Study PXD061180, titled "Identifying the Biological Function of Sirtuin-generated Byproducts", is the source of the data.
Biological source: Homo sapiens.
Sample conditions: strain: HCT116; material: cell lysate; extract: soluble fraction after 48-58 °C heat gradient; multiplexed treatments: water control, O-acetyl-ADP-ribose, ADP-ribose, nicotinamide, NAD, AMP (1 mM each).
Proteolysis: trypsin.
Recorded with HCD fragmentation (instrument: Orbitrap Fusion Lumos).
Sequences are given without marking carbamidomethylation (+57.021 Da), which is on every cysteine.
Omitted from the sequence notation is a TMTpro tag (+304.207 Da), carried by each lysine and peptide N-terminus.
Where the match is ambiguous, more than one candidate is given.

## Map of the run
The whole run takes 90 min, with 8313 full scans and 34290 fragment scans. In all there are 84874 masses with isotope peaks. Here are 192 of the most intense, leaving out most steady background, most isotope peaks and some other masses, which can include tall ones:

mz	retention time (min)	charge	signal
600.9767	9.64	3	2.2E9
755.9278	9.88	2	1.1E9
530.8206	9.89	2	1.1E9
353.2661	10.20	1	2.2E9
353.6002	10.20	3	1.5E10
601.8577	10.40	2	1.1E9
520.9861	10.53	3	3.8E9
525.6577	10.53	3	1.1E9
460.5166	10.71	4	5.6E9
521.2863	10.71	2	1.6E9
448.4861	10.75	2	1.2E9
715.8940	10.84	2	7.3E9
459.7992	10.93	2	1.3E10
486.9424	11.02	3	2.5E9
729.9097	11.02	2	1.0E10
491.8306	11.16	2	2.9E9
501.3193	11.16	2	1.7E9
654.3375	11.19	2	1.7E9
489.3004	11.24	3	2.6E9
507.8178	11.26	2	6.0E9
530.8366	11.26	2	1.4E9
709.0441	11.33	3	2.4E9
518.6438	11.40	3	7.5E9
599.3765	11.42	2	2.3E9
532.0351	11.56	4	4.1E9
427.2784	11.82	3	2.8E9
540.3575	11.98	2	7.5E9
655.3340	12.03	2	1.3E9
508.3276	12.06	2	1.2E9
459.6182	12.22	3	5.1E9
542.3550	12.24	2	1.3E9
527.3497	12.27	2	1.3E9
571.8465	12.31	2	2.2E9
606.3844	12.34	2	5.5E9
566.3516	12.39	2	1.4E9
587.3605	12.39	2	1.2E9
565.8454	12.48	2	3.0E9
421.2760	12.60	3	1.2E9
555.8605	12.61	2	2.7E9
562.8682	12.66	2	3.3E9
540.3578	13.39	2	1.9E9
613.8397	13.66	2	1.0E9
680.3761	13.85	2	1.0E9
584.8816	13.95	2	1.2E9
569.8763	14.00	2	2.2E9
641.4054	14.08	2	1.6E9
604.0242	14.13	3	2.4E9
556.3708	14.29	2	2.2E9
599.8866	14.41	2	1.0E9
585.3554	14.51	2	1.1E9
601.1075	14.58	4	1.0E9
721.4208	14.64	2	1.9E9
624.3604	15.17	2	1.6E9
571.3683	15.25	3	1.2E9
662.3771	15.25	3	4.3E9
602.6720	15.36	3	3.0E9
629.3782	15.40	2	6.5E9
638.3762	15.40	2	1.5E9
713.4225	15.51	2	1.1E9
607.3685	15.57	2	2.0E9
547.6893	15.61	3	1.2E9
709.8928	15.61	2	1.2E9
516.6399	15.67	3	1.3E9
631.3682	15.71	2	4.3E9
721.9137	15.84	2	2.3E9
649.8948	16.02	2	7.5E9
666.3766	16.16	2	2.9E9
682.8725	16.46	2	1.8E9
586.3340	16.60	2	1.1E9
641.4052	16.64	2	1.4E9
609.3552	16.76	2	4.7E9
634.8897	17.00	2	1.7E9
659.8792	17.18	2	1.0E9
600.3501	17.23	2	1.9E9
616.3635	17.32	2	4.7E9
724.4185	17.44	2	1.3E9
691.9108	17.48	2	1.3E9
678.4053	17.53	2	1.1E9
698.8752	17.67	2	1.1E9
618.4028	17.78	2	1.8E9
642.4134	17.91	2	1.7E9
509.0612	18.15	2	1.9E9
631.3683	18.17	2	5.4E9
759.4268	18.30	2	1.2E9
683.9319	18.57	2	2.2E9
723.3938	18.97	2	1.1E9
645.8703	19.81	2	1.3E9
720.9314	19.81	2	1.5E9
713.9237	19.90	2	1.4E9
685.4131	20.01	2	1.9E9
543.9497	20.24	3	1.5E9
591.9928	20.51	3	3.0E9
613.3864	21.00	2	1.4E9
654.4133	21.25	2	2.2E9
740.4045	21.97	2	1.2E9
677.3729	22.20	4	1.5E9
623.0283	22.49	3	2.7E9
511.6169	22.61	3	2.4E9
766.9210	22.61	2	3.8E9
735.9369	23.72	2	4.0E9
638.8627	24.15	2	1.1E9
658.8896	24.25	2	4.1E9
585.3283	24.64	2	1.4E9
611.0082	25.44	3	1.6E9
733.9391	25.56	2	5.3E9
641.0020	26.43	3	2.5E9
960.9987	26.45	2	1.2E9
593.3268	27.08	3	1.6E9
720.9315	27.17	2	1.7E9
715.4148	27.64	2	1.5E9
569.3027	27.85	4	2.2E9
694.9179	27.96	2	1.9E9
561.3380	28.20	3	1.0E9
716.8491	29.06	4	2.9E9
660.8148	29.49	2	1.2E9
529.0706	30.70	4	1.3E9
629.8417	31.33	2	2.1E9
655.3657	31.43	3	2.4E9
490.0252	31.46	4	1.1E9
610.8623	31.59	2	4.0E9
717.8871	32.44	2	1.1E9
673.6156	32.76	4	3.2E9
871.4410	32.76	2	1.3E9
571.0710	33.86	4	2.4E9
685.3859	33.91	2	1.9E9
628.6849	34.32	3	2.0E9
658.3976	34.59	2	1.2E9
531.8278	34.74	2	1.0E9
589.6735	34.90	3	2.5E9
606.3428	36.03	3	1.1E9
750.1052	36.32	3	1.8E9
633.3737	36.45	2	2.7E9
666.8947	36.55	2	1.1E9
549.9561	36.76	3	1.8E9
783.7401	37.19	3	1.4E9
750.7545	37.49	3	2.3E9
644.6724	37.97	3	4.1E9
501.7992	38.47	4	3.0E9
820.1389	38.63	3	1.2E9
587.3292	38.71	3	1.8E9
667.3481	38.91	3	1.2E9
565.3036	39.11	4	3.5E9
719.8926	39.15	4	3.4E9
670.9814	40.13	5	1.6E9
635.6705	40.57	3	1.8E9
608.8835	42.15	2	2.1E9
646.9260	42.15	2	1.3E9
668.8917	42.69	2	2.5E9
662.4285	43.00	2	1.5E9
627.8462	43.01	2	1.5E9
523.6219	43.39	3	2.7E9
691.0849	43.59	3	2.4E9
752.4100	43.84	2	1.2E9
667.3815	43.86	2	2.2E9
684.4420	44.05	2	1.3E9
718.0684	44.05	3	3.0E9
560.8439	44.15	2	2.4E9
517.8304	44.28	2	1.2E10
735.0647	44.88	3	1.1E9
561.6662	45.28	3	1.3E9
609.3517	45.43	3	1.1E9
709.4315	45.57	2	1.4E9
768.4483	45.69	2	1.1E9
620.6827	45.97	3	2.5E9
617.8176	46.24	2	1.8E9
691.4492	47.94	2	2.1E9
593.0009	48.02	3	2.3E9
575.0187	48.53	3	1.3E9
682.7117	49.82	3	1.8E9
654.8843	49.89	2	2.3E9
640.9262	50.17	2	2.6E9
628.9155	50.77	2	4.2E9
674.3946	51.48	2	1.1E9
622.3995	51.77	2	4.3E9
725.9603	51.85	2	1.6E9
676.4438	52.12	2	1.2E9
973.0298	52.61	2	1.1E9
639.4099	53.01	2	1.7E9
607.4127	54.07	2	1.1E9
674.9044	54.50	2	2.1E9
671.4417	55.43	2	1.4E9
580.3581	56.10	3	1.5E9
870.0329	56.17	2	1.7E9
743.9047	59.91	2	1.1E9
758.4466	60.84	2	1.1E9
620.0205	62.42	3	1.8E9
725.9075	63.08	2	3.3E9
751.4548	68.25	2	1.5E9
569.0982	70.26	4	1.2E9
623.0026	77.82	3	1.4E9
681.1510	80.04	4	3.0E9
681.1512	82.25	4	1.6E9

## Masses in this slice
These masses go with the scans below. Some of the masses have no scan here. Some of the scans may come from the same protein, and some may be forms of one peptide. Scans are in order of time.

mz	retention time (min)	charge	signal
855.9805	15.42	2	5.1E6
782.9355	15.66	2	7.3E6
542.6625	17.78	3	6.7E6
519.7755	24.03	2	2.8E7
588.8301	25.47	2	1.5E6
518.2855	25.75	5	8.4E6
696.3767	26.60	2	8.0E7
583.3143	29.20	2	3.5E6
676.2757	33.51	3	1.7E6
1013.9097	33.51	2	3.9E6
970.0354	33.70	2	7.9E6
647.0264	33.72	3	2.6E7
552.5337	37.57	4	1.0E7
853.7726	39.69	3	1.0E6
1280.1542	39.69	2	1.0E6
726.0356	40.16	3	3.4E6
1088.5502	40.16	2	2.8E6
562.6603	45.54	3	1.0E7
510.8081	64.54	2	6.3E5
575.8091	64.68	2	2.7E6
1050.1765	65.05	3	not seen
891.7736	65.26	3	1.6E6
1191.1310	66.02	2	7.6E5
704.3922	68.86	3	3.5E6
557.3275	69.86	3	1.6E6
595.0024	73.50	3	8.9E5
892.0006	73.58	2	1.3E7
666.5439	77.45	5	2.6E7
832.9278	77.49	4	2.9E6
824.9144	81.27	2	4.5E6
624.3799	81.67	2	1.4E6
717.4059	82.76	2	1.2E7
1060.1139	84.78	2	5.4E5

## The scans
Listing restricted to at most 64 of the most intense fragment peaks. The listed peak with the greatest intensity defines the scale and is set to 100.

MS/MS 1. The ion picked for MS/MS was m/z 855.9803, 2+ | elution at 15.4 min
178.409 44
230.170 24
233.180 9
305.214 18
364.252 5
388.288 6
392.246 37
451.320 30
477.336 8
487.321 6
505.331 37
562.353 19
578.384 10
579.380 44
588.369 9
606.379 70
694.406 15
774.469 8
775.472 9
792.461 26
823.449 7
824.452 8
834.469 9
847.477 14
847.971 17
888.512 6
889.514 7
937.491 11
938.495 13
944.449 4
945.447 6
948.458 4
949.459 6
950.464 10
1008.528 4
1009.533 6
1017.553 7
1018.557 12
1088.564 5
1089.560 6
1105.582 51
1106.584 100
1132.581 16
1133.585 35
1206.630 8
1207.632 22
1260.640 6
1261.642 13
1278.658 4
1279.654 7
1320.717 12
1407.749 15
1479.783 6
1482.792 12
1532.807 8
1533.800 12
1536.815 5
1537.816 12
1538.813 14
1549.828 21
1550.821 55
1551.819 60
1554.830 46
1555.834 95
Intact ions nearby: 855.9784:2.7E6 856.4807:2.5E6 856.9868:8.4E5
Peptide call: SLTPANEDQK, 99%
Protein: 60 kDa heat shock protein, mitochondrial (HSPD1, P10809)
Labelled peaks: 451.32 [y1+] | 579.38 [y2+] | 694.41 [y3+] | 823.45 [y4+] | 937.49 [y5+] | 1008.53 [y6+] | 1105.58 [y7+] | 1206.63 [y8+] | 392.25 [b1+] | 505.33 [b2+] | 606.38 [b3+] | 774.47 [b5+] | 888.51 [b6+] | 1017.55 [b7+] | 1132.58 [b8+] | 1260.64 [b9+] | 562.35 [y2-NH3+] | 1088.56 [y7-NH3+] | 487.32 [b2-H2O+] | 588.37 [b3-H2O+] | 364.25 [a1+] | 477.34 [a2+] | 578.38 [a3+] | 305.21 [whole tag] | 938.50 [y5+ M+1] | 1089.56 [y7-NH3+ M+1]

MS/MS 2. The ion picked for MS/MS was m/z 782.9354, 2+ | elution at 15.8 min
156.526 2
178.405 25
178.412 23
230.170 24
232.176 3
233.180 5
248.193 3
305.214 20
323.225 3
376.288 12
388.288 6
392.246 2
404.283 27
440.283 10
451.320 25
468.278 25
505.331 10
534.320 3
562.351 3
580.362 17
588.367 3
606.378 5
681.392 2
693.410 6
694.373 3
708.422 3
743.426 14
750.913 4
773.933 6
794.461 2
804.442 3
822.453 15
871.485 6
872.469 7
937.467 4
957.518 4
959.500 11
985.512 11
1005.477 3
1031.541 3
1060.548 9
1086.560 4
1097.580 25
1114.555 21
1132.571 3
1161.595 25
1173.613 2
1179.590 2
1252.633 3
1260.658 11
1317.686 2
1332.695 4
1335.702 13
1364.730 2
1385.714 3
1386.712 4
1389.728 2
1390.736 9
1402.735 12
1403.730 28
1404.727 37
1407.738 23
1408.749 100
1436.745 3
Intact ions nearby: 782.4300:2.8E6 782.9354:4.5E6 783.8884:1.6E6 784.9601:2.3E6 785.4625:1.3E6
Peptide call: VTTSEYEK, 90%
Protein: 60 kDa heat shock protein, mitochondrial (HSPD1, P10809)
Labelled peaks: 451.32 [y1+] | 580.36 [y2+] | 743.43 [y3+] | 872.47 [y4+] | 959.50 [y5+] | 1060.55 [y6+] | 1161.60 [y7+] | 404.28 [b1+] | 505.33 [b2+] | 606.38 [b3+] | 693.41 [b4+] | 822.45 [b5+] | 985.51 [b6+] | 1114.56 [b7+] | 562.35 [y2-H2O+] | 588.37 [b3-H2O+] | 804.44 [b5-H2O+] | 376.29 [a1+] | 794.46 [a5+] | 957.52 [a6+] | 1086.56 [a7+] | 773.93 [p-H2O++] | 305.21 [whole tag]

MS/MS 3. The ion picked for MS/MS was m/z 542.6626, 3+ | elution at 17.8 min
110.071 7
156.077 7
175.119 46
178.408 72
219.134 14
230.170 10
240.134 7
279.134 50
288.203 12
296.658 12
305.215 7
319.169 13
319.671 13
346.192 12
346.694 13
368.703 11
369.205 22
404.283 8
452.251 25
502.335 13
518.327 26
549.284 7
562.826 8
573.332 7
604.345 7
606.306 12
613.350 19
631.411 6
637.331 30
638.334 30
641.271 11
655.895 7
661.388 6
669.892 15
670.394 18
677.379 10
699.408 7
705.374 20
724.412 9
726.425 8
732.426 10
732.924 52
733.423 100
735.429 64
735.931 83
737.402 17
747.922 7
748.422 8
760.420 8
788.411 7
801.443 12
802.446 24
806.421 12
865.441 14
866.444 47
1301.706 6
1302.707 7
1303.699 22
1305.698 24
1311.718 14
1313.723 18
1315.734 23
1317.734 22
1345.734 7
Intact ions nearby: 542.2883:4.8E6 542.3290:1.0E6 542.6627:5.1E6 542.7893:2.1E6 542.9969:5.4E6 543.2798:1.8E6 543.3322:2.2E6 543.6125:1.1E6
Peptide call: KEEETLLR, 90%
Protein: snRNA-activating protein complex subunit 5 (SNAPC5, O75971)
Labelled peaks: 175.12 [y1+] | 288.20 [y2+] | 502.34 [y4+] | 760.42 [y6+] | 562.83 [b4++] | 613.35 [b5++] | 669.89 [b6++] | 604.35 [b5-H2O++] | 305.22 [whole tag] | 670.39 [b6++ M+1]

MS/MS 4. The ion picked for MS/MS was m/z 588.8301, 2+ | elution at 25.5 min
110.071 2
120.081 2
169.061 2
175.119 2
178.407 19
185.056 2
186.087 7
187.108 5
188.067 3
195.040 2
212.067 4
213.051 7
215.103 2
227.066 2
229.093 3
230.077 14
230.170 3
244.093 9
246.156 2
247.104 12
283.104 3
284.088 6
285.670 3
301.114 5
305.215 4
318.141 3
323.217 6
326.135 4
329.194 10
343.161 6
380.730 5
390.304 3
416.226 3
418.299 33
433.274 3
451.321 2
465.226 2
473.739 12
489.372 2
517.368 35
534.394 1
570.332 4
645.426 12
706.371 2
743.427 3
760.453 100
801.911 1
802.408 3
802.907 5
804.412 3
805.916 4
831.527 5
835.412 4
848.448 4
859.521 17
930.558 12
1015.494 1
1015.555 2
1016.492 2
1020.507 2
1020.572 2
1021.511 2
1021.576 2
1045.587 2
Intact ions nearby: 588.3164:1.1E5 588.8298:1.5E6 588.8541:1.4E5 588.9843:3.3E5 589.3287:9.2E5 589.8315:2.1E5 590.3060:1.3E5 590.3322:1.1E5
Peptide call: LVQDVANN, 99%
Protein: 60 kDa heat shock protein, mitochondrial (HSPD1, P10809)
Labelled peaks: 247.10 [y2+] | 318.14 [y3+] | 418.30 [b1+] | 517.37 [b2+] | 645.43 [b3+] | 760.45 [b4+] | 859.52 [b5+] | 930.56 [b6+] | 229.09 [y2-H2O+] | 230.08 [y2-NH3+] | 301.11 [y3-NH3+] | 743.43 [b4-NH3+] | 390.30 [a1+] | 489.37 [a2+] | 831.53 [a5+] | 186.09 [int. AN] | 187.11 [int. DV-CO] | 215.10 [int. DV] | 244.09 [int. QD] | 343.16 [int. VQD] | 305.22 [whole tag]

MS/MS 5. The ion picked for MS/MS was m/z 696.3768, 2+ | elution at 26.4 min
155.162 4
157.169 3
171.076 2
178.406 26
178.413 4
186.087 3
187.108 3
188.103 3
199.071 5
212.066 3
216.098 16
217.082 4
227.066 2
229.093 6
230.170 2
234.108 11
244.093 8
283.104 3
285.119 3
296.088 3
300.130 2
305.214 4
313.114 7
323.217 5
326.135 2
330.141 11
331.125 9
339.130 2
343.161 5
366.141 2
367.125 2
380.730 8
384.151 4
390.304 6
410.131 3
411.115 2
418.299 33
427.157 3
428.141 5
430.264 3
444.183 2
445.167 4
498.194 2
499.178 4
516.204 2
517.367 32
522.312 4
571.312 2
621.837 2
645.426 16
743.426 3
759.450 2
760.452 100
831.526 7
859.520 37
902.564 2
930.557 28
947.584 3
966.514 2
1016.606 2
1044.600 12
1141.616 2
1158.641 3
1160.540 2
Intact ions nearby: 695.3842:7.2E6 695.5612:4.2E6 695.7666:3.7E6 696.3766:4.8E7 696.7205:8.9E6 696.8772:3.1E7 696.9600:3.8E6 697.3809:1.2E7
Relative to scan 4, the neutral mass is about 215.09 Da heavier. The peaks in common include scan 4's b1+, b2+, b3+, b4+, b5+ and b6+.
Peptide call: LVQDVANNTN, 99%
Protein: 60 kDa heat shock protein, mitochondrial (HSPD1, P10809)
Labelled peaks: 234.11 [y2+] | 418.30 [b1+] | 517.37 [b2+] | 645.43 [b3+] | 760.45 [b4+] | 859.52 [b5+] | 930.56 [b6+] | 1044.60 [b7+] | 1158.64 [b8+] | 216.10 [y2-H2O+] | 217.08 [y2-NH3+] | 330.14 [y3-H2O+] | 331.13 [y3-NH3+] | 444.18 [y4-H2O+] | 445.17 [y4-NH3+] | 516.20 [y5-NH3+] | 743.43 [b4-NH3+] | 1141.62 [b8-NH3+] | 390.30 [a1+] | 831.53 [a5+] | 902.56 [a6+] | 1016.61 [a7+] | 186.09 [int. AN] | 229.09 [int. NN] | 244.09 [int. QD] | 300.13 [int. ANN] | 343.16 [int. VQD] | 305.21 [whole tag]

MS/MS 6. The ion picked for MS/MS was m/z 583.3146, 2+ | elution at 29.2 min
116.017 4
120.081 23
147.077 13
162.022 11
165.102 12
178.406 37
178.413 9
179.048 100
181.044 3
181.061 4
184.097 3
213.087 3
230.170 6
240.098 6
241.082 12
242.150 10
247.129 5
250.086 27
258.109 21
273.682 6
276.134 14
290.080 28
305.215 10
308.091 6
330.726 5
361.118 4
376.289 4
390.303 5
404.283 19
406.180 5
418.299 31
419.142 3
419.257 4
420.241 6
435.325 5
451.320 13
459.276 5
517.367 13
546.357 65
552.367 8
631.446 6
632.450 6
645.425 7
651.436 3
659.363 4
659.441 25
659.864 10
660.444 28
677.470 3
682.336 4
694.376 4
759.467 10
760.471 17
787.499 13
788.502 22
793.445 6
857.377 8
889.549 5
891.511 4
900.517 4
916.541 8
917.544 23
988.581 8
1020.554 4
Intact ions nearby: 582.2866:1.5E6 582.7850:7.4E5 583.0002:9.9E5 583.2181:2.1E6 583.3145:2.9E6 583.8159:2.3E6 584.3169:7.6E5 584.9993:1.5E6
Peptide call: LQLQEAC, 99%
Protein: Tripartite motif-containing protein 72 (TRIM72, Q6ZMU5)
Labelled peaks: 179.05 [y1+] | 250.09 [y2+] | 418.30 [b1+] | 546.36 [b2+] | 659.44 [b3+] | 787.50 [b4+] | 916.54 [b5+] | 361.12 [y3-H2O+] | 390.30 [a1+] | 631.45 [a3+] | 305.22 [whole tag]

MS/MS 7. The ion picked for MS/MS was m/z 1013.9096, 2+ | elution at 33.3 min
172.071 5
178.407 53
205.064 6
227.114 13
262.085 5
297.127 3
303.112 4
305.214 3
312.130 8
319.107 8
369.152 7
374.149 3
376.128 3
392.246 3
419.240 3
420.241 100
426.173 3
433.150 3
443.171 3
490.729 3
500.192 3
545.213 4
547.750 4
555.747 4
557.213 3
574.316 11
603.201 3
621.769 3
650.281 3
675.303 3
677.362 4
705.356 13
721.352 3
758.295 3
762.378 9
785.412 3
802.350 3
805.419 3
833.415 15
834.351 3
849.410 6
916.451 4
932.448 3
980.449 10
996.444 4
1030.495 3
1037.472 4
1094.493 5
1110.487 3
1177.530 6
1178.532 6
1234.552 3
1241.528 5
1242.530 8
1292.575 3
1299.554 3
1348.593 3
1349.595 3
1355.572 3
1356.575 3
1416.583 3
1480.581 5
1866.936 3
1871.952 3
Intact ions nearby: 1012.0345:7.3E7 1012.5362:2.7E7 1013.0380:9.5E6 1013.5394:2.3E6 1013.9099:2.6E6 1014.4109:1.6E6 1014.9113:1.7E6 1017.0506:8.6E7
Peptide call: DPGMGAM[Dioxidation]GGMGGGM[Oxidation]GGGMF, 85%
Protein: 60 kDa heat shock protein, mitochondrial (HSPD1, P10809)
Labelled peaks: 297.13 [y2+] | 420.24 [b1+] | 574.32 [b3+] | 705.36 [b4+] | 762.38 [b5+] | 833.42 [b6+] | 996.44 [b7+] | 1110.49 [b9+] | 1241.53 [b10+] | 1355.57 [b12+] | 392.25 [a1+] | 677.36 [a4+] | 805.42 [a6+] | 172.07 [int. GGG] | 262.09 [int. GGM[Oxidation]] | 303.11 [int. GGMG] | 319.11 [int. GGGM[Oxidation]] | 305.21 [whole tag] | 1356.58 [b12+ M+1]

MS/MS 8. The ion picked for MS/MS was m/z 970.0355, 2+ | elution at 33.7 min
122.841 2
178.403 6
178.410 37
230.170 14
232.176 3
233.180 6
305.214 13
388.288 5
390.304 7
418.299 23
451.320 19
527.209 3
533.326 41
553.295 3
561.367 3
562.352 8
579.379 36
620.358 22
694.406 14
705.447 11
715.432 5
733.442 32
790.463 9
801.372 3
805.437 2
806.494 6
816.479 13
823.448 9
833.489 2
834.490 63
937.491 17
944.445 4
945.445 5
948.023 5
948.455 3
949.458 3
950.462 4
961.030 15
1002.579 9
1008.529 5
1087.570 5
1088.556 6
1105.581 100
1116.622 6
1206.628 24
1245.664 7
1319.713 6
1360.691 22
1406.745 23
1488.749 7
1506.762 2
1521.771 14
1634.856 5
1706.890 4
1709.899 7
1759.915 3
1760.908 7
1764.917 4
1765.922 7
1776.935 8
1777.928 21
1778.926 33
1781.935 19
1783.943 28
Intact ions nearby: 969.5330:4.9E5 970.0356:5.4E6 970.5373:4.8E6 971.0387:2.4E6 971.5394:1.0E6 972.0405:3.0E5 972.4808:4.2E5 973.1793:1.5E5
Relative to scan 1, the neutral mass is about 228.11 Da heavier. Recurring here: scan 1's y1+, y2+, y3+, y4+, y5+, y6+, y7+ and y8+. Moved by the same mass: that scan's b1+ to 620.36 (b3+ here), b2+ to 733.44 (b4+ here), b3+ to 834.49 (b5+ here), b5+ to 1002.58 (b7+ here), b6+ to 1116.62 (b8+ here).
Peptide call: LDSLTPANEDQK, 99%
Protein: 60 kDa heat shock protein, mitochondrial (HSPD1, P10809)
Labelled peaks: 451.32 [y1+] | 579.38 [y2+] | 694.41 [y3+] | 823.45 [y4+] | 937.49 [y5+] | 1008.53 [y6+] | 1105.58 [y7+] | 553.30 [y7++] | 1206.63 [y8+] | 1319.71 [y9+] | 1406.75 [y10+] | 1521.77 [y11+] | 418.30 [b1+] | 533.33 [b2+] | 620.36 [b3+] | 733.44 [b4+] | 834.49 [b5+] | 1002.58 [b7+] | 1116.62 [b8+] | 1245.66 [b9+] | 1360.69 [b10+] | 1488.75 [b11+] | 561.37 [y2-H2O+] | 562.35 [y2-NH3+] | 805.44 [y4-H2O+] | 1087.57 [y7-H2O+] | 1088.56 [y7-NH3+] | 715.43 [b4-H2O+] | 816.48 [b5-H2O+] | 390.30 [a1+] | 705.45 [a4+] | 806.49 [a5+] | 961.03 [p-H2O++] | 527.21 [int. PANED] | 305.21 [whole tag]

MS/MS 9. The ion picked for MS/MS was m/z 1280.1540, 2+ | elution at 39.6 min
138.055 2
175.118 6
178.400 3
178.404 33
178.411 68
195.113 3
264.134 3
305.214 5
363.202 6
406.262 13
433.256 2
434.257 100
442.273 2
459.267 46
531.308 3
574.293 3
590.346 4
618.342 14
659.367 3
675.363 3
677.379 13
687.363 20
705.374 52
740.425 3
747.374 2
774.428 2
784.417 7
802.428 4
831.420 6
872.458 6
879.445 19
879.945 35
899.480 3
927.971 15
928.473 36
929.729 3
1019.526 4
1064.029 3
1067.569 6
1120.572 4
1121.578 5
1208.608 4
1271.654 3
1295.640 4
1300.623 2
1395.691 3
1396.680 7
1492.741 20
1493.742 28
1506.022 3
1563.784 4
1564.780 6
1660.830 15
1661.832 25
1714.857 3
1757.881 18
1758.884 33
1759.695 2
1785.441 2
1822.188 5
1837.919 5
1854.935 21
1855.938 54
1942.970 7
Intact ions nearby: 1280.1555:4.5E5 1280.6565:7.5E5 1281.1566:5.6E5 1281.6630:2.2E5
Peptide call: EPSSPPPAPTSSTFGLQDGNLR, 99%
Protein: MICOS complex subunit MIC25 (CHCHD6, Q9BRQ6)
Labelled peaks: 175.12 [y1+] | 459.27 [y4+] | 574.29 [y5+] | 872.46 [y8+] | 1019.53 [y9+] | 1120.57 [y10+] | 1395.69 [y13+] | 1492.74 [y14+] | 1563.78 [y15+] | 1660.83 [y16+] | 1757.88 [y17+] | 879.45 [y17++] | 1854.94 [y18+] | 927.97 [y18++] | 434.26 [b1+] | 531.31 [b2+] | 618.34 [b3+] | 705.37 [b4+] | 802.43 [b5+] | 899.48 [b6+] | 1067.57 [b8+] | 1837.92 [y18-NH3+] | 687.36 [b4-H2O+] | 784.42 [b5-H2O+] | 406.26 [a1+] | 590.35 [a3+] | 677.38 [a4+] | 774.43 [a5+] | 195.11 [int. PP] | 363.20 [int. PPPA] | 305.21 [whole tag] | 879.95 [y17++ M+1] | 1121.58 [y10+ M+1] | 1493.74 [y14+ M+1] | 1564.78 [y15+ M+1] | 1661.83 [y16+ M+1] | 1758.88 [y17+ M+1]

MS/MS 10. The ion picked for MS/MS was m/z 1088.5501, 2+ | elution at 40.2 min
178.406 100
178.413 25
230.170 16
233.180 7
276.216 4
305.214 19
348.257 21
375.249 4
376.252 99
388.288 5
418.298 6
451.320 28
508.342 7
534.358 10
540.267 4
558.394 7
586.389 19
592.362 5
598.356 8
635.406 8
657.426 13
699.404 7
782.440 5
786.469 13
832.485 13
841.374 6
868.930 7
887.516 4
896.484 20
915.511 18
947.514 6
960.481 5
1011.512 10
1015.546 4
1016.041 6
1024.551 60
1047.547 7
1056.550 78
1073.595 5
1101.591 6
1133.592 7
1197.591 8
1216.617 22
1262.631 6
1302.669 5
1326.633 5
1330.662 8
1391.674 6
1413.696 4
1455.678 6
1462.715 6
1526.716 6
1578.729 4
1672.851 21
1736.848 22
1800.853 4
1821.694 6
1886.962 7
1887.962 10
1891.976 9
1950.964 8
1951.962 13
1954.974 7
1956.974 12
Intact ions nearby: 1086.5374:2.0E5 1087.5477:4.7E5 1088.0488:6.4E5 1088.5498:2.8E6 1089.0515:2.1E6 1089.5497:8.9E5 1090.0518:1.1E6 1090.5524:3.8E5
Peptide call: APLAEEWDNM[Oxidation]TM[Oxidation]K, 99%
Protein: Amine oxidase [flavin-containing] B (MAOB, P27338)
Labelled peaks: 451.32 [y1+] | 598.36 [y2+] | 699.40 [y3+] | 960.48 [y5+] | 1800.85 [y12+] | 376.25 [b1+] | 586.39 [b3+] | 657.43 [b4+] | 786.47 [b5+] | 915.51 [b6+] | 1101.59 [b7+] | 1216.62 [b8+] | 1330.66 [b9+] | 534.36 [y2-CH4SO+] | 635.41 [y3-CH4SO+] | 782.44 [y4-CH4SO+] | 896.48 [y5-CH4SO+] | 1011.51 [y6-CH4SO+] | 1197.59 [y7-CH4SO+] | 1326.63 [y8-CH4SO+] | 1455.68 [y9-CH4SO+] | 1526.72 [y10-CH4SO+] | 1736.85 [y12-CH4SO+] | 1413.70 [b10-CH4SO+] | 348.26 [a1+] | 558.39 [a3+] | 887.52 [a6+] | 1073.60 [a7+] | 1302.67 [a9+] | 1056.55 [p-CH4SO++] | 540.27 [int. PLAEE] | 305.21 [whole tag]

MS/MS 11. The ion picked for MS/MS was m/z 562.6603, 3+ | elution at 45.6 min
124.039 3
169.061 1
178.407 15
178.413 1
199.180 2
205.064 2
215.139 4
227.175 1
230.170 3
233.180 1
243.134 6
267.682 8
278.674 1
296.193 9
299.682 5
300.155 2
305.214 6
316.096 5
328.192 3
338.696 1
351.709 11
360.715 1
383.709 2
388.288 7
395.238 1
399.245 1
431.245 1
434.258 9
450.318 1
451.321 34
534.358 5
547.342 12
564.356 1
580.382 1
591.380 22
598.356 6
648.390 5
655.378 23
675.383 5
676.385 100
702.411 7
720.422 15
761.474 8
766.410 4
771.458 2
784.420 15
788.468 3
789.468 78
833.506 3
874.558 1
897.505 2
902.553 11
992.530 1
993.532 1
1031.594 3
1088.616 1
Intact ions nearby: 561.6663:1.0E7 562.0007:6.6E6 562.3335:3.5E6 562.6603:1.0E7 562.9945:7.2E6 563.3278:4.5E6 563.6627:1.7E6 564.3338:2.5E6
Peptide call: ELEIIEGM[Oxidation]K, 99%
Protein: 60 kDa heat shock protein, mitochondrial (HSPD1, P10809)
Labelled peaks: 451.32 [y1+] | 598.36 [y2+] | 299.68 [y2++] | 655.38 [y3+] | 328.19 [y3++] | 784.42 [y4+] | 897.51 [y5+] | 434.26 [b1+] | 547.34 [b2+] | 676.39 [b3+] | 789.47 [b4+] | 902.55 [b5+] | 1031.59 [b6+] | 1088.62 [b7+] | 534.36 [y2-CH4SO+] | 267.68 [y2-CH4SO++] | 591.38 [y3-CH4SO+] | 296.19 [y3-CH4SO++] | 720.42 [y4-CH4SO+] | 766.41 [y4-H2O+] | 383.71 [y4-H2O++] | 833.51 [y5-CH4SO+] | 771.46 [b4-H2O+] | 648.39 [a3+] | 761.47 [a4+] | 874.56 [a5+] | 199.18 [int. II-CO] | 205.06 [int. GM[Oxidation]] | 215.14 [int. LE-CO] | 227.18 [int. II] | 243.13 [int. LE] | 300.16 [int. IEG] | 305.21 [whole tag]

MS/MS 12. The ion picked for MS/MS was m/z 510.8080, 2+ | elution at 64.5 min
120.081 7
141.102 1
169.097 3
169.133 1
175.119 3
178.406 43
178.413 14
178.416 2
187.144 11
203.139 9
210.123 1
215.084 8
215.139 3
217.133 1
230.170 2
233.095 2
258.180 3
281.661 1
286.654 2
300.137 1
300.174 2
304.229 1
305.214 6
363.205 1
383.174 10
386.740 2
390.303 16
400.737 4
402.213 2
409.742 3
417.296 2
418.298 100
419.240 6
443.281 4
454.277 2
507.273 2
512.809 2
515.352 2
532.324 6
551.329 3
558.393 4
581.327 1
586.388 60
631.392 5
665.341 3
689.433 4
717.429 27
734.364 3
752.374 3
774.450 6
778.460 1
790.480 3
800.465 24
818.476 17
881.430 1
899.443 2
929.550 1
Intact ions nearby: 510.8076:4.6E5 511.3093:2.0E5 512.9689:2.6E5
Peptide call: IPAMTIA, 90%
Protein: 60 kDa heat shock protein, mitochondrial (HSPD1, P10809)
Labelled peaks: 203.14 [y2+] | 418.30 [b1+] | 515.35 [b2+] | 586.39 [b3+] | 717.43 [b4+] | 818.48 [b5+] | 800.47 [b5-H2O+] | 390.30 [a1+] | 558.39 [a3+] | 689.43 [a4+] | 790.48 [a5+] | 141.10 [int. PA-CO] | 169.10 [int. PA] | 187.14 [int. TI-CO] | 215.08 [int. MT-H2O] | 215.14 [int. TI] | 233.10 [int. MT] | 300.14 [int. PAM] | 305.21 [whole tag]

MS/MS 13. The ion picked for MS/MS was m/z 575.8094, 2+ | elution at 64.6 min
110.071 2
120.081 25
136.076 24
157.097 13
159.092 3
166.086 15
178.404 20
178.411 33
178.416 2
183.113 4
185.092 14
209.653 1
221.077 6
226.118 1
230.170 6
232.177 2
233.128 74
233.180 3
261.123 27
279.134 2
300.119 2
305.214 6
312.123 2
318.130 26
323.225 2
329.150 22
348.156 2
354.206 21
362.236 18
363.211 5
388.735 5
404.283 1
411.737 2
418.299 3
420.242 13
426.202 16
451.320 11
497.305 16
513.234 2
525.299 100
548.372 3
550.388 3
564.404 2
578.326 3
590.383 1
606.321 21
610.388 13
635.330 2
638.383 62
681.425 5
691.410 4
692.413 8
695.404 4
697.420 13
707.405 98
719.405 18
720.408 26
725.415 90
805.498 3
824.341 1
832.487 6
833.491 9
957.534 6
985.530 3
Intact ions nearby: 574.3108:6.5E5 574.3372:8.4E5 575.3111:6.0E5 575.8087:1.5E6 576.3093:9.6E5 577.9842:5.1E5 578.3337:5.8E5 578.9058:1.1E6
Peptide call: GYISPYF, 99%
Protein: 60 kDa heat shock protein, mitochondrial (HSPD1, P10809)
Labelled peaks: 166.09 [y1+] | 329.15 [y2+] | 426.20 [y3+] | 513.23 [y4+] | 362.24 [b1+] | 525.30 [b2+] | 638.38 [b3+] | 725.42 [b4+] | 985.53 [b6+] | 707.41 [b4-H2O+] | 497.31 [a2+] | 610.39 [a3+] | 697.42 [a4+] | 957.53 [a6+] | 157.10 [int. SP-CO] | 185.09 [int. SP] | 233.13 [int. PY-CO] | 261.12 [int. PY] | 348.16 [int. SPY] | 120.08 [immonium F] | 136.08 [immonium Y] | 305.21 [whole tag]

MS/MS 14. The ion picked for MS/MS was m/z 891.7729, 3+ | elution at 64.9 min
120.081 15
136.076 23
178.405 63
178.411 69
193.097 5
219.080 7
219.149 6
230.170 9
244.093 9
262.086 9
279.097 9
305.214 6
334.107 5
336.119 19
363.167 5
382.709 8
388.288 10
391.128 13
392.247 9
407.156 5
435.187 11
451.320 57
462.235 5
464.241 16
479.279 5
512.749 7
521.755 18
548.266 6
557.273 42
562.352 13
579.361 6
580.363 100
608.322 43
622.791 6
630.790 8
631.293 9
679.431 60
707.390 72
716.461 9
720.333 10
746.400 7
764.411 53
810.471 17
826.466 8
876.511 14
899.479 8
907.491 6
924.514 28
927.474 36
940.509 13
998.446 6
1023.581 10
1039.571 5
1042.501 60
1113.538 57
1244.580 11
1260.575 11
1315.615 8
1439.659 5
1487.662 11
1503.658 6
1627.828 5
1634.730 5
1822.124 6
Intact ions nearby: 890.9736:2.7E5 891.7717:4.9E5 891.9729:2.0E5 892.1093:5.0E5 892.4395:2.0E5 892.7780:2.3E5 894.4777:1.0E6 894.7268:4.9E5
Peptide call: SSEVGYDAM[Oxidation]AGDFVNMVEK, 80%; SSEVGYDAMAGDFVNM[Oxidation]VEK, 15%
The fragments leave the site open.
Protein: 60 kDa heat shock protein, mitochondrial (HSPD1, P10809)
Labelled peaks (best match): 451.32 [y1+] | 580.36 [y2+] | 679.43 [y3+] | 810.47 [y4+] | 924.51 [y5+] | 1023.58 [y6+] | 392.25 [b1+] | 479.28 [b2+] | 608.32 [b3+] | 707.39 [b4+] | 764.41 [b5+] | 927.47 [b6+] | 1042.50 [b7+] | 1113.54 [b8+] | 1260.58 [b9+] | 1503.66 [b12+] | 562.35 [y2-H2O+] | 907.49 [y5-NH3+] | 746.40 [b5-H2O+] | 1439.66 [b12-CH4SO+] | 899.48 [a6+] | 219.08 [int. AM[Oxidation]] | 244.09 [int. AGD] | 279.10 [int. YD] | 334.11 [int. DAM[Oxidation]] | 336.12 [int. GYD] | 391.13 [int. M[Oxidation]AGD] | 407.16 [int. GYDA] | 435.19 [int. VGYD] | 120.08 [immonium F] | 136.08 [immonium Y] | 305.21 [whole tag]

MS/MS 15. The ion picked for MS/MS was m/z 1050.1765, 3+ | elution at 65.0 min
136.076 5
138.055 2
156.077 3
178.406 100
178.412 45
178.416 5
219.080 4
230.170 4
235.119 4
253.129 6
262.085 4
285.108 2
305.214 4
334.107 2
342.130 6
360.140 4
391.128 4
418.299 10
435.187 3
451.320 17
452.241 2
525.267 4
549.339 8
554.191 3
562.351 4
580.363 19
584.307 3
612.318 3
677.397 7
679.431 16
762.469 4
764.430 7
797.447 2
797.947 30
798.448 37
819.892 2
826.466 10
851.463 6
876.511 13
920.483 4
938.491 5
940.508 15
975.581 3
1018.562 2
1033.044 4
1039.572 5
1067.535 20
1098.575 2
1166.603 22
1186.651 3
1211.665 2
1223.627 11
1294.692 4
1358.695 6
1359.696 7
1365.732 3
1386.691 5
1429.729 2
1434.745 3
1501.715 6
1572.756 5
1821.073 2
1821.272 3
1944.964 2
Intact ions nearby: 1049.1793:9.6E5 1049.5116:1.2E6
Peptide call: IMQSSSEVGYDAM[Oxidation]AGDFVNM[Oxidation]VEK, 99%
Protein: 60 kDa heat shock protein, mitochondrial (HSPD1, P10809)
Labelled peaks: 451.32 [y1+] | 580.36 [y2+] | 679.43 [y3+] | 826.47 [y4+] | 940.51 [y5+] | 1039.57 [y6+] | 1186.65 [y7+] | 1358.70 [y9+] | 1429.73 [y10+] | 418.30 [b1+] | 549.34 [b2+] | 677.40 [b3+] | 764.43 [b4+] | 851.46 [b5+] | 938.49 [b6+] | 1067.54 [b7+] | 1166.60 [b8+] | 1223.63 [b9+] | 1386.69 [b10+] | 1501.72 [b11+] | 1572.76 [b12+] | 562.35 [y2-H2O+] | 762.47 [y4-CH4SO+] | 876.51 [y5-CH4SO+] | 975.58 [y6-CH4SO+] | 1294.69 [y9-CH4SO+] | 1365.73 [y10-CH4SO+] | 920.48 [b6-H2O+] | 334.11 [int. DAM[Oxidation]] | 391.13 [int. M[Oxidation]AGD] | 435.19 [int. VGYD] | 136.08 [immonium Y] | 305.21 [whole tag] | 1359.70 [y9+ M+1]

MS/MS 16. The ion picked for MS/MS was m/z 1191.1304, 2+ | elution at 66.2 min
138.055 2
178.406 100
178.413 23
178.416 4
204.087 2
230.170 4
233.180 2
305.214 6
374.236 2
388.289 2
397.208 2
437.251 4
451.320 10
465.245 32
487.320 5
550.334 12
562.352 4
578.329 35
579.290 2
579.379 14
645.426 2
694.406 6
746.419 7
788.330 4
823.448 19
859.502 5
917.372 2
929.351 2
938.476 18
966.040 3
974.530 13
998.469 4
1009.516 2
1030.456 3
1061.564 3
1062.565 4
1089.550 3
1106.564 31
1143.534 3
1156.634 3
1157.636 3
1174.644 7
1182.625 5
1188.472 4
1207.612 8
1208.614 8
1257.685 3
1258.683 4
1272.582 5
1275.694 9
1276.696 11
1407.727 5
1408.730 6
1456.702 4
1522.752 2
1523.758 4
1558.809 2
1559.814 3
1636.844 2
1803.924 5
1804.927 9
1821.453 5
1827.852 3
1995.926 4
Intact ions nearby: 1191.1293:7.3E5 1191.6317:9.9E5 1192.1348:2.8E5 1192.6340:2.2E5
Against scan 8, this peptide measures about 442.19 Da heavier. The peaks in common include that scan's y1+, y2+, y3+ and y4+. Shifted by that mass: that scan's b8+ to 1558.81 (b12+ here).
Peptide call: CIPALDSLTPAN[Deamidated]EDQK, 99%
Protein: 60 kDa heat shock protein, mitochondrial (HSPD1, P10809)
Labelled peaks: 451.32 [y1+] | 579.38 [y2+] | 694.41 [y3+] | 823.45 [y4+] | 938.48 [y5+] | 1009.52 [y6+] | 1106.56 [y7+] | 1207.61 [y8+] | 1407.73 [y10+] | 1522.75 [y11+] | 1803.92 [y14+] | 465.25 [b1+] | 578.33 [b2+] | 746.42 [b4+] | 859.50 [b5+] | 974.53 [b6+] | 1061.56 [b7+] | 1174.64 [b8+] | 1275.69 [b9+] | 1558.81 [b12+] | 562.35 [y2-NH3+] | 1156.63 [b8-H2O+] | 1257.69 [b9-H2O+] | 437.25 [a1+] | 550.33 [a2+] | 1182.63 [p-NH3++] | 397.21 [int. PALD] | 305.21 [whole tag] | 1062.57 [b7+ M+1] | 1157.64 [b8-H2O+ M+1] | 1208.61 [y8+ M+1] | 1258.68 [b9-H2O+ M+1] | 1276.70 [b9+ M+1] | 1408.73 [y10+ M+1] | 1523.76 [y11+ M+1] | 1559.81 [b12+ M+1] | 1804.93 [y14+ M+1]

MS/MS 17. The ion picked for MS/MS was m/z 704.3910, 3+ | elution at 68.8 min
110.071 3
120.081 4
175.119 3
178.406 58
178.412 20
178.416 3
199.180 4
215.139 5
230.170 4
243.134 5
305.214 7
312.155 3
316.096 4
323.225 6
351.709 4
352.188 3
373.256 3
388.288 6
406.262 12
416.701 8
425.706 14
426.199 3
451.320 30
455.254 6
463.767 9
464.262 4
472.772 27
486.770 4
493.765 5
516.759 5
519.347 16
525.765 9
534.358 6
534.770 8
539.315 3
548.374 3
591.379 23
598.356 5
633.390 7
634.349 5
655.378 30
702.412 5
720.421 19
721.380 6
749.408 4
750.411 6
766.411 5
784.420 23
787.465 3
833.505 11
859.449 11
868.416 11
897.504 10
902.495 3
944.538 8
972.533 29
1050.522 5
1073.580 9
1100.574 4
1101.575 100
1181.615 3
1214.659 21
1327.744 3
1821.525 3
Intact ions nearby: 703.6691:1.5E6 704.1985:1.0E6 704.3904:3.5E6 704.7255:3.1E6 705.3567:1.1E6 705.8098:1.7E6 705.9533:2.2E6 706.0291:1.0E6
Compared with scan 11, the neutral mass is about 425.19 Da heavier. The peaks in common include scan 11's y1+, y2+, y3+, y4+ and y5+. Shifted by that mass: scan 11's b1+ to 859.45 (b5+ here), b2+ to 972.53 (b6+ here), b3+ to 1101.58 (b7+ here), b4+ to 1214.66 (b8+ here), b5+ to 1327.74 (b9+ here).
Peptide call: TLND[Dehydrated]ELEIIEGM[Oxidation]K, 55%; TLNDE[Dehydrated]LEIIEGM[Oxidation]K, 35%
The fragments leave the site open.
Protein: 60 kDa heat shock protein, mitochondrial (HSPD1, P10809)
Labelled peaks (best match): 451.32 [y1+] | 598.36 [y2+] | 655.38 [y3+] | 784.42 [y4+] | 897.50 [y5+] | 406.26 [b1+] | 519.35 [b2+] | 633.39 [b3+] | 859.45 [b5+] | 972.53 [b6+] | 1101.58 [b7+] | 1214.66 [b8+] | 1327.74 [b9+] | 534.36 [y2-CH4SO+] | 591.38 [y3-CH4SO+] | 720.42 [y4-CH4SO+] | 766.41 [y4-H2O+] | 833.51 [y5-CH4SO+] | 944.54 [a6+] | 1073.58 [a7+] | 215.14 [int. EL-CO] | 243.13 [int. EL] | 305.21 [whole tag]

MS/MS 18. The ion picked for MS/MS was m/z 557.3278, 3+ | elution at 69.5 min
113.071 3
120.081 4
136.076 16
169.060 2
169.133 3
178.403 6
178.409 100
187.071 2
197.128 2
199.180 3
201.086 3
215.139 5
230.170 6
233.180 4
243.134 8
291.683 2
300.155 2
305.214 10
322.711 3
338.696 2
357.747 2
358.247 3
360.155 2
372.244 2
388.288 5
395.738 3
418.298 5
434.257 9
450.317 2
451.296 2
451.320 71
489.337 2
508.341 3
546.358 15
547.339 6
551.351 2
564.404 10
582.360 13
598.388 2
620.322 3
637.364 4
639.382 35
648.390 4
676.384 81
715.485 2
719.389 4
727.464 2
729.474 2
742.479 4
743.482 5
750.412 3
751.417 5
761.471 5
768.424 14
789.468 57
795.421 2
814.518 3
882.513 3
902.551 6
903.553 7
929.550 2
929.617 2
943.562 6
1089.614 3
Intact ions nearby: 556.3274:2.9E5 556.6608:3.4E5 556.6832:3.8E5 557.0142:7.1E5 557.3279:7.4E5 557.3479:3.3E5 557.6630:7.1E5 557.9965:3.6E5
Compared with scan 11, this peptide measures about 16.00 Da lighter. Recurring here: scan 11's b1+, b2+, b3+, b4+, b5+ and y1+. Moved by the same mass, divided by the ion's charge: that scan's y2+ to 582.36, y2++ to 291.68, y3+ to 639.38, y4+ to 768.42.
Peptide call: ELEIIEGMK, 99%
Protein: 60 kDa heat shock protein, mitochondrial (HSPD1, P10809)
Labelled peaks: 451.32 [y1+] | 582.36 [y2+] | 291.68 [y2++] | 639.38 [y3+] | 768.42 [y4+] | 434.26 [b1+] | 547.34 [b2+] | 676.38 [b3+] | 789.47 [b4+] | 902.55 [b5+] | 750.41 [y4-H2O+] | 648.39 [a3+] | 761.47 [a4+] | 169.06 [int. EG-H2O] | 187.07 [int. EG] | 215.14 [int. LE-CO] | 243.13 [int. LE] | 300.16 [int. IEG] | 305.21 [whole tag]

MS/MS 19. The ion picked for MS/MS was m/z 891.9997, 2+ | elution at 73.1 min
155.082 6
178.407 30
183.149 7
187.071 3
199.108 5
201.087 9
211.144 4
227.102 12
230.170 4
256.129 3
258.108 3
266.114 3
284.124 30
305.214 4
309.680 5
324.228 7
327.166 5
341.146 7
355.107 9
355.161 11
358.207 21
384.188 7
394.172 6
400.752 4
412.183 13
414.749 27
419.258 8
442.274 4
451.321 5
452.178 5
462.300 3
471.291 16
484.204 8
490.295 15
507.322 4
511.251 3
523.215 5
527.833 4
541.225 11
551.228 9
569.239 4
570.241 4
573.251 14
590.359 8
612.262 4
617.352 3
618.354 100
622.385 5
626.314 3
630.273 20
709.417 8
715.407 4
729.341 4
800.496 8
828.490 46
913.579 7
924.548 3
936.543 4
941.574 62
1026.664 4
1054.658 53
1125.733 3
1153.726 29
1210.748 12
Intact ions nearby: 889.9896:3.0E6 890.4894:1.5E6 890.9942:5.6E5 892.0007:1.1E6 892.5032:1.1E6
Peptide call: NAQPLLLVGPEGAEA, 99%
Protein: Tripartite motif-containing protein 72 (TRIM72, Q6ZMU5)
Labelled peaks: 573.25 [y6+] | 630.27 [y7+] | 729.34 [y8+] | 419.26 [b1+] | 490.30 [b2+] | 618.35 [b3+] | 715.41 [b4+] | 828.49 [b5+] | 941.57 [b6+] | 1054.66 [b7+] | 1153.73 [b8+] | 1210.75 [b9+] | 201.09 [y2-H2O+] | 612.26 [y7-H2O+] | 924.55 [b6-NH3+] | 462.30 [a2+] | 590.36 [a3+] | 800.50 [a5+] | 913.58 [a6+] | 1026.66 [a7+] | 1125.73 [a8+] | 155.08 [int. GP] | 183.15 [int. PL-CO] | 187.07 [int. EG] | 199.11 [int. PE-CO] | 211.14 [int. PL] | 227.10 [int. PE] | 258.11 [int. EGA] | 266.11 [int. GPE-H2O] | 284.12 [int. GPE] | 324.23 [int. PLL] | 341.15 [int. GPEG] | 355.16 [int. PEGA] | 484.20 [int. PEGAE] | 305.21 [whole tag]

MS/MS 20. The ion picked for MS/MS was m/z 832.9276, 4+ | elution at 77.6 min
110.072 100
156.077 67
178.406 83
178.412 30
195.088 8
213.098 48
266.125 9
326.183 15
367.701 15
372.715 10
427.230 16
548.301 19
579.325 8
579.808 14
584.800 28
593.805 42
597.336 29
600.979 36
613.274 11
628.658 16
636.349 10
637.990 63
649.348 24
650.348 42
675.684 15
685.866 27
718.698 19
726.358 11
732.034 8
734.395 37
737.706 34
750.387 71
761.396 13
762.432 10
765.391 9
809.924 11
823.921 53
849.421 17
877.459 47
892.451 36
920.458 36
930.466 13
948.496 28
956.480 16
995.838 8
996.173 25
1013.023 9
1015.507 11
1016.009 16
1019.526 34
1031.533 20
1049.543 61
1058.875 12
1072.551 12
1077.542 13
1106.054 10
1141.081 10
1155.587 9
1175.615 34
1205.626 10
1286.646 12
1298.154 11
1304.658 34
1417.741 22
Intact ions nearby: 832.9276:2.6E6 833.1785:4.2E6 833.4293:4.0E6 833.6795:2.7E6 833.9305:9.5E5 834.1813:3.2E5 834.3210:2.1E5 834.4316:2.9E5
Peptide call: NETLDATHLAEFHQIEGVVADHGLTLGH, 99%
Protein: Phenylalanine--tRNA ligase alpha subunit (FARSA, Q9Y285)
Labelled peaks: 156.08 [y1+] | 213.10 [y2+] | 326.18 [y3+] | 427.23 [y4+] | 597.34 [y6+] | 734.40 [y7+] | 367.70 [y7++] | 849.42 [y8+] | 920.46 [y9+] | 1019.53 [y10+] | 1175.62 [y12+] | 1304.66 [y13+] | 1417.74 [y14+] | 1015.51 [y19++] | 548.30 [b2+] | 649.35 [b3+] | 762.43 [b4+] | 877.46 [b5+] | 948.50 [b6+] | 1049.54 [b7+] | 593.81 [b8++] | 650.35 [b9++] | 685.87 [b10++] | 750.39 [b11++] | 823.92 [b12++] | 892.45 [b13++] | 956.48 [b14++] | 637.99 [b14+++] | 1013.02 [b15++] | 675.68 [b15+++] | 1077.54 [b16++] | 718.70 [b16+++] | 1106.05 [b17++] | 737.71 [b17+++] | 1155.59 [b18++] | 1298.15 [b21++] | 930.47 [b23+++] | 195.09 [y2-H2O+] | 579.33 [y6-H2O+] | 1286.65 [y13-H2O+] | 1031.53 [b7-H2O+] | 584.80 [b8-H2O++] | 266.13 [int. HQ] | 110.07 [immonium H] | 1016.01 [y19++ M+1]

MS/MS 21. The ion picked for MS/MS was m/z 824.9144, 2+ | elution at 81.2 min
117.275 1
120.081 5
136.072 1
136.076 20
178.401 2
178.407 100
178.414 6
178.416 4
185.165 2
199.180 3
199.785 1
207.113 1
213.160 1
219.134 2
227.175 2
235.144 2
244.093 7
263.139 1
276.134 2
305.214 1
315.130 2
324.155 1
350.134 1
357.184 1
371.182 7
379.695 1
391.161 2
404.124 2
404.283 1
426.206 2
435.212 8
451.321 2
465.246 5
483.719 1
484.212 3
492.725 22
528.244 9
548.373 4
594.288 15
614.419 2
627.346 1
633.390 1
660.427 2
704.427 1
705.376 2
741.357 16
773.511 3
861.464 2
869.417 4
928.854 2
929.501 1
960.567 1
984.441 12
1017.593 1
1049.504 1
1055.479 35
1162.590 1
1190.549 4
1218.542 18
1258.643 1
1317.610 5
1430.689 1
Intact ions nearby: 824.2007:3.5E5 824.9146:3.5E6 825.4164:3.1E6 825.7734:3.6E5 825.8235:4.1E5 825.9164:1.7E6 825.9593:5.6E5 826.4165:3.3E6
Peptide call: CEFQDAYVLLS, 99%
Protein: 60 kDa heat shock protein, mitochondrial (HSPD1, P10809)
Labelled peaks: 219.13 [y2+] | 465.25 [b1+] | 594.29 [b2+] | 741.36 [b3+] | 869.42 [b4+] | 984.44 [b5+] | 1055.48 [b6+] | 1218.54 [b7+] | 1317.61 [b8+] | 1430.69 [b9+] | 1190.55 [a7+] | 315.13 [int. QDA] | 350.13 [int. DAY] | 391.16 [int. FQD] | 120.08 [immonium F] | 136.08 [immonium Y] | 305.21 [whole tag]

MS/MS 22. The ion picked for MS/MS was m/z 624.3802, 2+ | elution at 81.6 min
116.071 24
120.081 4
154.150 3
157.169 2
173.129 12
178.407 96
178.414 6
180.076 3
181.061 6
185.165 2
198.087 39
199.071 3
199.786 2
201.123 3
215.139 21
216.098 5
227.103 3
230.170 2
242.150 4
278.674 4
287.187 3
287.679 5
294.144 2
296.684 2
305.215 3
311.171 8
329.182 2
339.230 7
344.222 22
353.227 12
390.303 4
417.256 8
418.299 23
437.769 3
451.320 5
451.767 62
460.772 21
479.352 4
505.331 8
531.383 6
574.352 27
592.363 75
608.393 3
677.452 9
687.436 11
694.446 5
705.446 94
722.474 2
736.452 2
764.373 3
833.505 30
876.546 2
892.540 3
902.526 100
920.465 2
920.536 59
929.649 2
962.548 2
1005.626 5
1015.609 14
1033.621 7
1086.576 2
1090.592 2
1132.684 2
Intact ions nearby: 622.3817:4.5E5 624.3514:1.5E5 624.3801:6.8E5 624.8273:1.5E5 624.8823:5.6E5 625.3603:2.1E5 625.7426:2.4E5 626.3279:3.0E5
Peptide call: ISSIQSIVP, 99%
Protein: 60 kDa heat shock protein, mitochondrial (HSPD1, P10809)
Labelled peaks: 116.07 [y1+] | 215.14 [y2+] | 418.30 [b1+] | 505.33 [b2+] | 592.36 [b3+] | 705.45 [b4+] | 833.51 [b5+] | 920.54 [b6+] | 1033.62 [b7+] | 1132.68 [b8+] | 574.35 [b3-H2O+] | 687.44 [b4-H2O+] | 902.53 [b6-H2O+] | 1015.61 [b7-H2O+] | 390.30 [a1+] | 677.45 [a4+] | 892.54 [a6+] | 1005.63 [a7+] | 173.13 [int. SI-CO] | 198.09 [int. QS-H2O] | 201.12 [int. SI] | 216.10 [int. QS] | 242.15 [int. IQ] | 311.17 [int. SIQ-H2O] | 329.18 [int. SIQ] | 305.22 [whole tag]

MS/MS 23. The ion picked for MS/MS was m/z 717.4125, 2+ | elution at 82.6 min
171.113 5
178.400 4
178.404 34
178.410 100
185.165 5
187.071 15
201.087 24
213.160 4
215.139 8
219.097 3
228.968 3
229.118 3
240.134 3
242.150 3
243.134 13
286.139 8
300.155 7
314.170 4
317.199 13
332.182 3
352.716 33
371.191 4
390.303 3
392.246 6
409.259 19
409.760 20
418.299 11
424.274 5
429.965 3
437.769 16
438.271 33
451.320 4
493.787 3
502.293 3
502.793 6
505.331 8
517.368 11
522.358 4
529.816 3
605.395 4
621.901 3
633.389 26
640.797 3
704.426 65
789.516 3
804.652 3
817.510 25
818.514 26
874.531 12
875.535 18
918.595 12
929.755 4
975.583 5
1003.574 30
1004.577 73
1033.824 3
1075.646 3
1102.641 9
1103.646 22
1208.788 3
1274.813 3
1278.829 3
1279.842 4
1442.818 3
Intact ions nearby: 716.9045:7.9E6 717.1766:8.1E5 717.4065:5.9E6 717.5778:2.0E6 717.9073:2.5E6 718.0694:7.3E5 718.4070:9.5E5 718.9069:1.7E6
Peptide call: SLQALGEVIEA, 99%
Protein: Phenylalanine--tRNA ligase alpha subunit (FARSA, Q9Y285)
Labelled peaks: 219.10 [y2+] | 332.18 [y3+] | 392.25 [b1+] | 505.33 [b2+] | 633.39 [b3+] | 704.43 [b4+] | 817.51 [b5+] | 874.53 [b6+] | 1003.57 [b7+] | 1102.64 [b8+] | 201.09 [y2-H2O+] | 314.17 [y3-H2O+] | 605.40 [a3+] | 789.52 [a5+] | 975.58 [a7+] | 242.15 [int. ALG] | 286.14 [int. GEV] | 300.16 [int. LGE] | 371.19 [int. ALGE] | 818.51 [b5+ M+1]

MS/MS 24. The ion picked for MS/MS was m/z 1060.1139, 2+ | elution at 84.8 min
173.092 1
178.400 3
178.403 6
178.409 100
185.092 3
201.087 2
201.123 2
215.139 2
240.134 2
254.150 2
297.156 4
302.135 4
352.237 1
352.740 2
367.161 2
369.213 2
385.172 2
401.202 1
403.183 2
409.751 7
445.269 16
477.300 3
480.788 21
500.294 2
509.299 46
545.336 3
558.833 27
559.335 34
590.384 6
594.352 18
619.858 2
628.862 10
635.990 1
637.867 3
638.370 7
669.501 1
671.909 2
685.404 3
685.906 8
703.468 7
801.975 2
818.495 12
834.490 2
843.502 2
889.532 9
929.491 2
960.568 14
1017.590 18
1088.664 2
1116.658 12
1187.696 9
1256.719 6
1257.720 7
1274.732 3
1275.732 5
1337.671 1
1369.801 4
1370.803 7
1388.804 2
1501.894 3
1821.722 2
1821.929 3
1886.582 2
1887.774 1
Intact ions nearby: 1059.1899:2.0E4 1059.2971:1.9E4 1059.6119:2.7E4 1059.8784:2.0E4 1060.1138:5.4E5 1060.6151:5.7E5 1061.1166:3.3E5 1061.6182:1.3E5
Peptide call: TALLDAAGVASLLTTAEVV, 99%
Protein: 60 kDa heat shock protein, mitochondrial (HSPD1, P10809)
Labelled peaks: 477.30 [b2+] | 590.38 [b3+] | 703.47 [b4+] | 818.50 [b5+] | 889.53 [b6+] | 960.57 [b7+] | 1017.59 [b8+] | 1116.66 [b9+] | 1187.70 [b10+] | 1274.73 [b11+] | 1256.72 [b11-H2O+] | 1369.80 [b12-H2O+] | 1088.66 [a9+] | 302.14 [int. TAE] | 401.20 [int. TAEV] | 403.18 [int. TTAE] | 1257.72 [b11-H2O+ M+1]

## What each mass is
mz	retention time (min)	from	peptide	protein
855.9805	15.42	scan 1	SLTPANEDQK	HSPD1
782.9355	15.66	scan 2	VTTSEYEK	HSPD1
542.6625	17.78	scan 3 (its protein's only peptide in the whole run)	KEEETLLR	SNAPC5 (rests on one peptide)
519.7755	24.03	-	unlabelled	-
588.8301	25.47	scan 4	LVQDVANN	HSPD1
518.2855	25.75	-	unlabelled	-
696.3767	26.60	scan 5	LVQDVANNTN	HSPD1
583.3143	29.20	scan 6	LQLQEAC	TRIM72
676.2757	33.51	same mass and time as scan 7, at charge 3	DPGMGAM[Dioxidation]GGMGGGM[Oxidation]GGGMF	HSPD1
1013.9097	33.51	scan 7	DPGMGAM[Dioxidation]GGMGGGM[Oxidation]GGGMF	HSPD1
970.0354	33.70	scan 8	LDSLTPANEDQK	HSPD1
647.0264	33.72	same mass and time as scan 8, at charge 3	LDSLTPANEDQK	HSPD1
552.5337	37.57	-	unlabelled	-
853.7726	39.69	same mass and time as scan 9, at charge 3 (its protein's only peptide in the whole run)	EPSSPPPAPTSSTFGLQDGNLR	CHCHD6 (rests on one peptide)
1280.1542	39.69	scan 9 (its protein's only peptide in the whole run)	EPSSPPPAPTSSTFGLQDGNLR	CHCHD6 (rests on one peptide)
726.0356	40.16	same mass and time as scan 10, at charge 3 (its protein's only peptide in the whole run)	APLAEEWDNM[Oxidation]TM[Oxidation]K	MAOB (rests on one peptide)
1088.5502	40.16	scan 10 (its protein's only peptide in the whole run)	APLAEEWDNM[Oxidation]TM[Oxidation]K	MAOB (rests on one peptide)
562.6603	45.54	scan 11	ELEIIEGM[Oxidation]K	HSPD1
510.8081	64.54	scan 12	IPAMTIA	HSPD1
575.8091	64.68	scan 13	GYISPYF	HSPD1
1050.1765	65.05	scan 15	IMQSSSEVGYDAM[Oxidation]AGDFVNM[Oxidation]VEK	HSPD1
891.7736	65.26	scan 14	SSEVGYDAM[Oxidation]AGDFVNMVEK (site uncertain)	HSPD1
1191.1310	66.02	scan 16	CIPALDSLTPAN[Deamidated]EDQK	HSPD1
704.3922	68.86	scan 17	TLND[Dehydrated]ELEIIEGM[Oxidation]K (site uncertain)	HSPD1
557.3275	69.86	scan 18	ELEIIEGMK	HSPD1
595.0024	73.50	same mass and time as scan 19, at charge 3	NAQPLLLVGPEGAEA	TRIM72
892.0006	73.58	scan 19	NAQPLLLVGPEGAEA	TRIM72
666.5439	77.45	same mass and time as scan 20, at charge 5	NETLDATHLAEFHQIEGVVADHGLTLGH	FARSA
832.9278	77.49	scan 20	NETLDATHLAEFHQIEGVVADHGLTLGH	FARSA
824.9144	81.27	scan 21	CEFQDAYVLLS	HSPD1
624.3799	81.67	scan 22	ISSIQSIVP	HSPD1
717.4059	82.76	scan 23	SLQALGEVIEA	FARSA
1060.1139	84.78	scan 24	TALLDAAGVASLLTTAEVV	HSPD1

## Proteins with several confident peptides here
- Scans 1, 2, 4, 5, 7, 8, 11, 12, 13, 14, 15, 16, 17, 18, 21, 22 and 24: 16 peptides of 60 kDa heat shock protein, mitochondrial (HSPD1, P10809). These scans cover residues 97-106, 206-218, 222-228, 237-247, 251-259, 380-387, 447-462, 474-480, 494-516, 527-545 and 555-573 of its 573 residues.
- Scans 6 and 19: 2 peptides of Tripartite motif-containing protein 72 (TRIM72, Q6ZMU5). These scans cover residues 138-144 and 463-477 of its 477 residues.
- Scans 20 and 23: 2 peptides of Phenylalanine--tRNA ligase alpha subunit (FARSA, Q9Y285). These scans cover residues 43-53 and 359-386 of its 508 residues.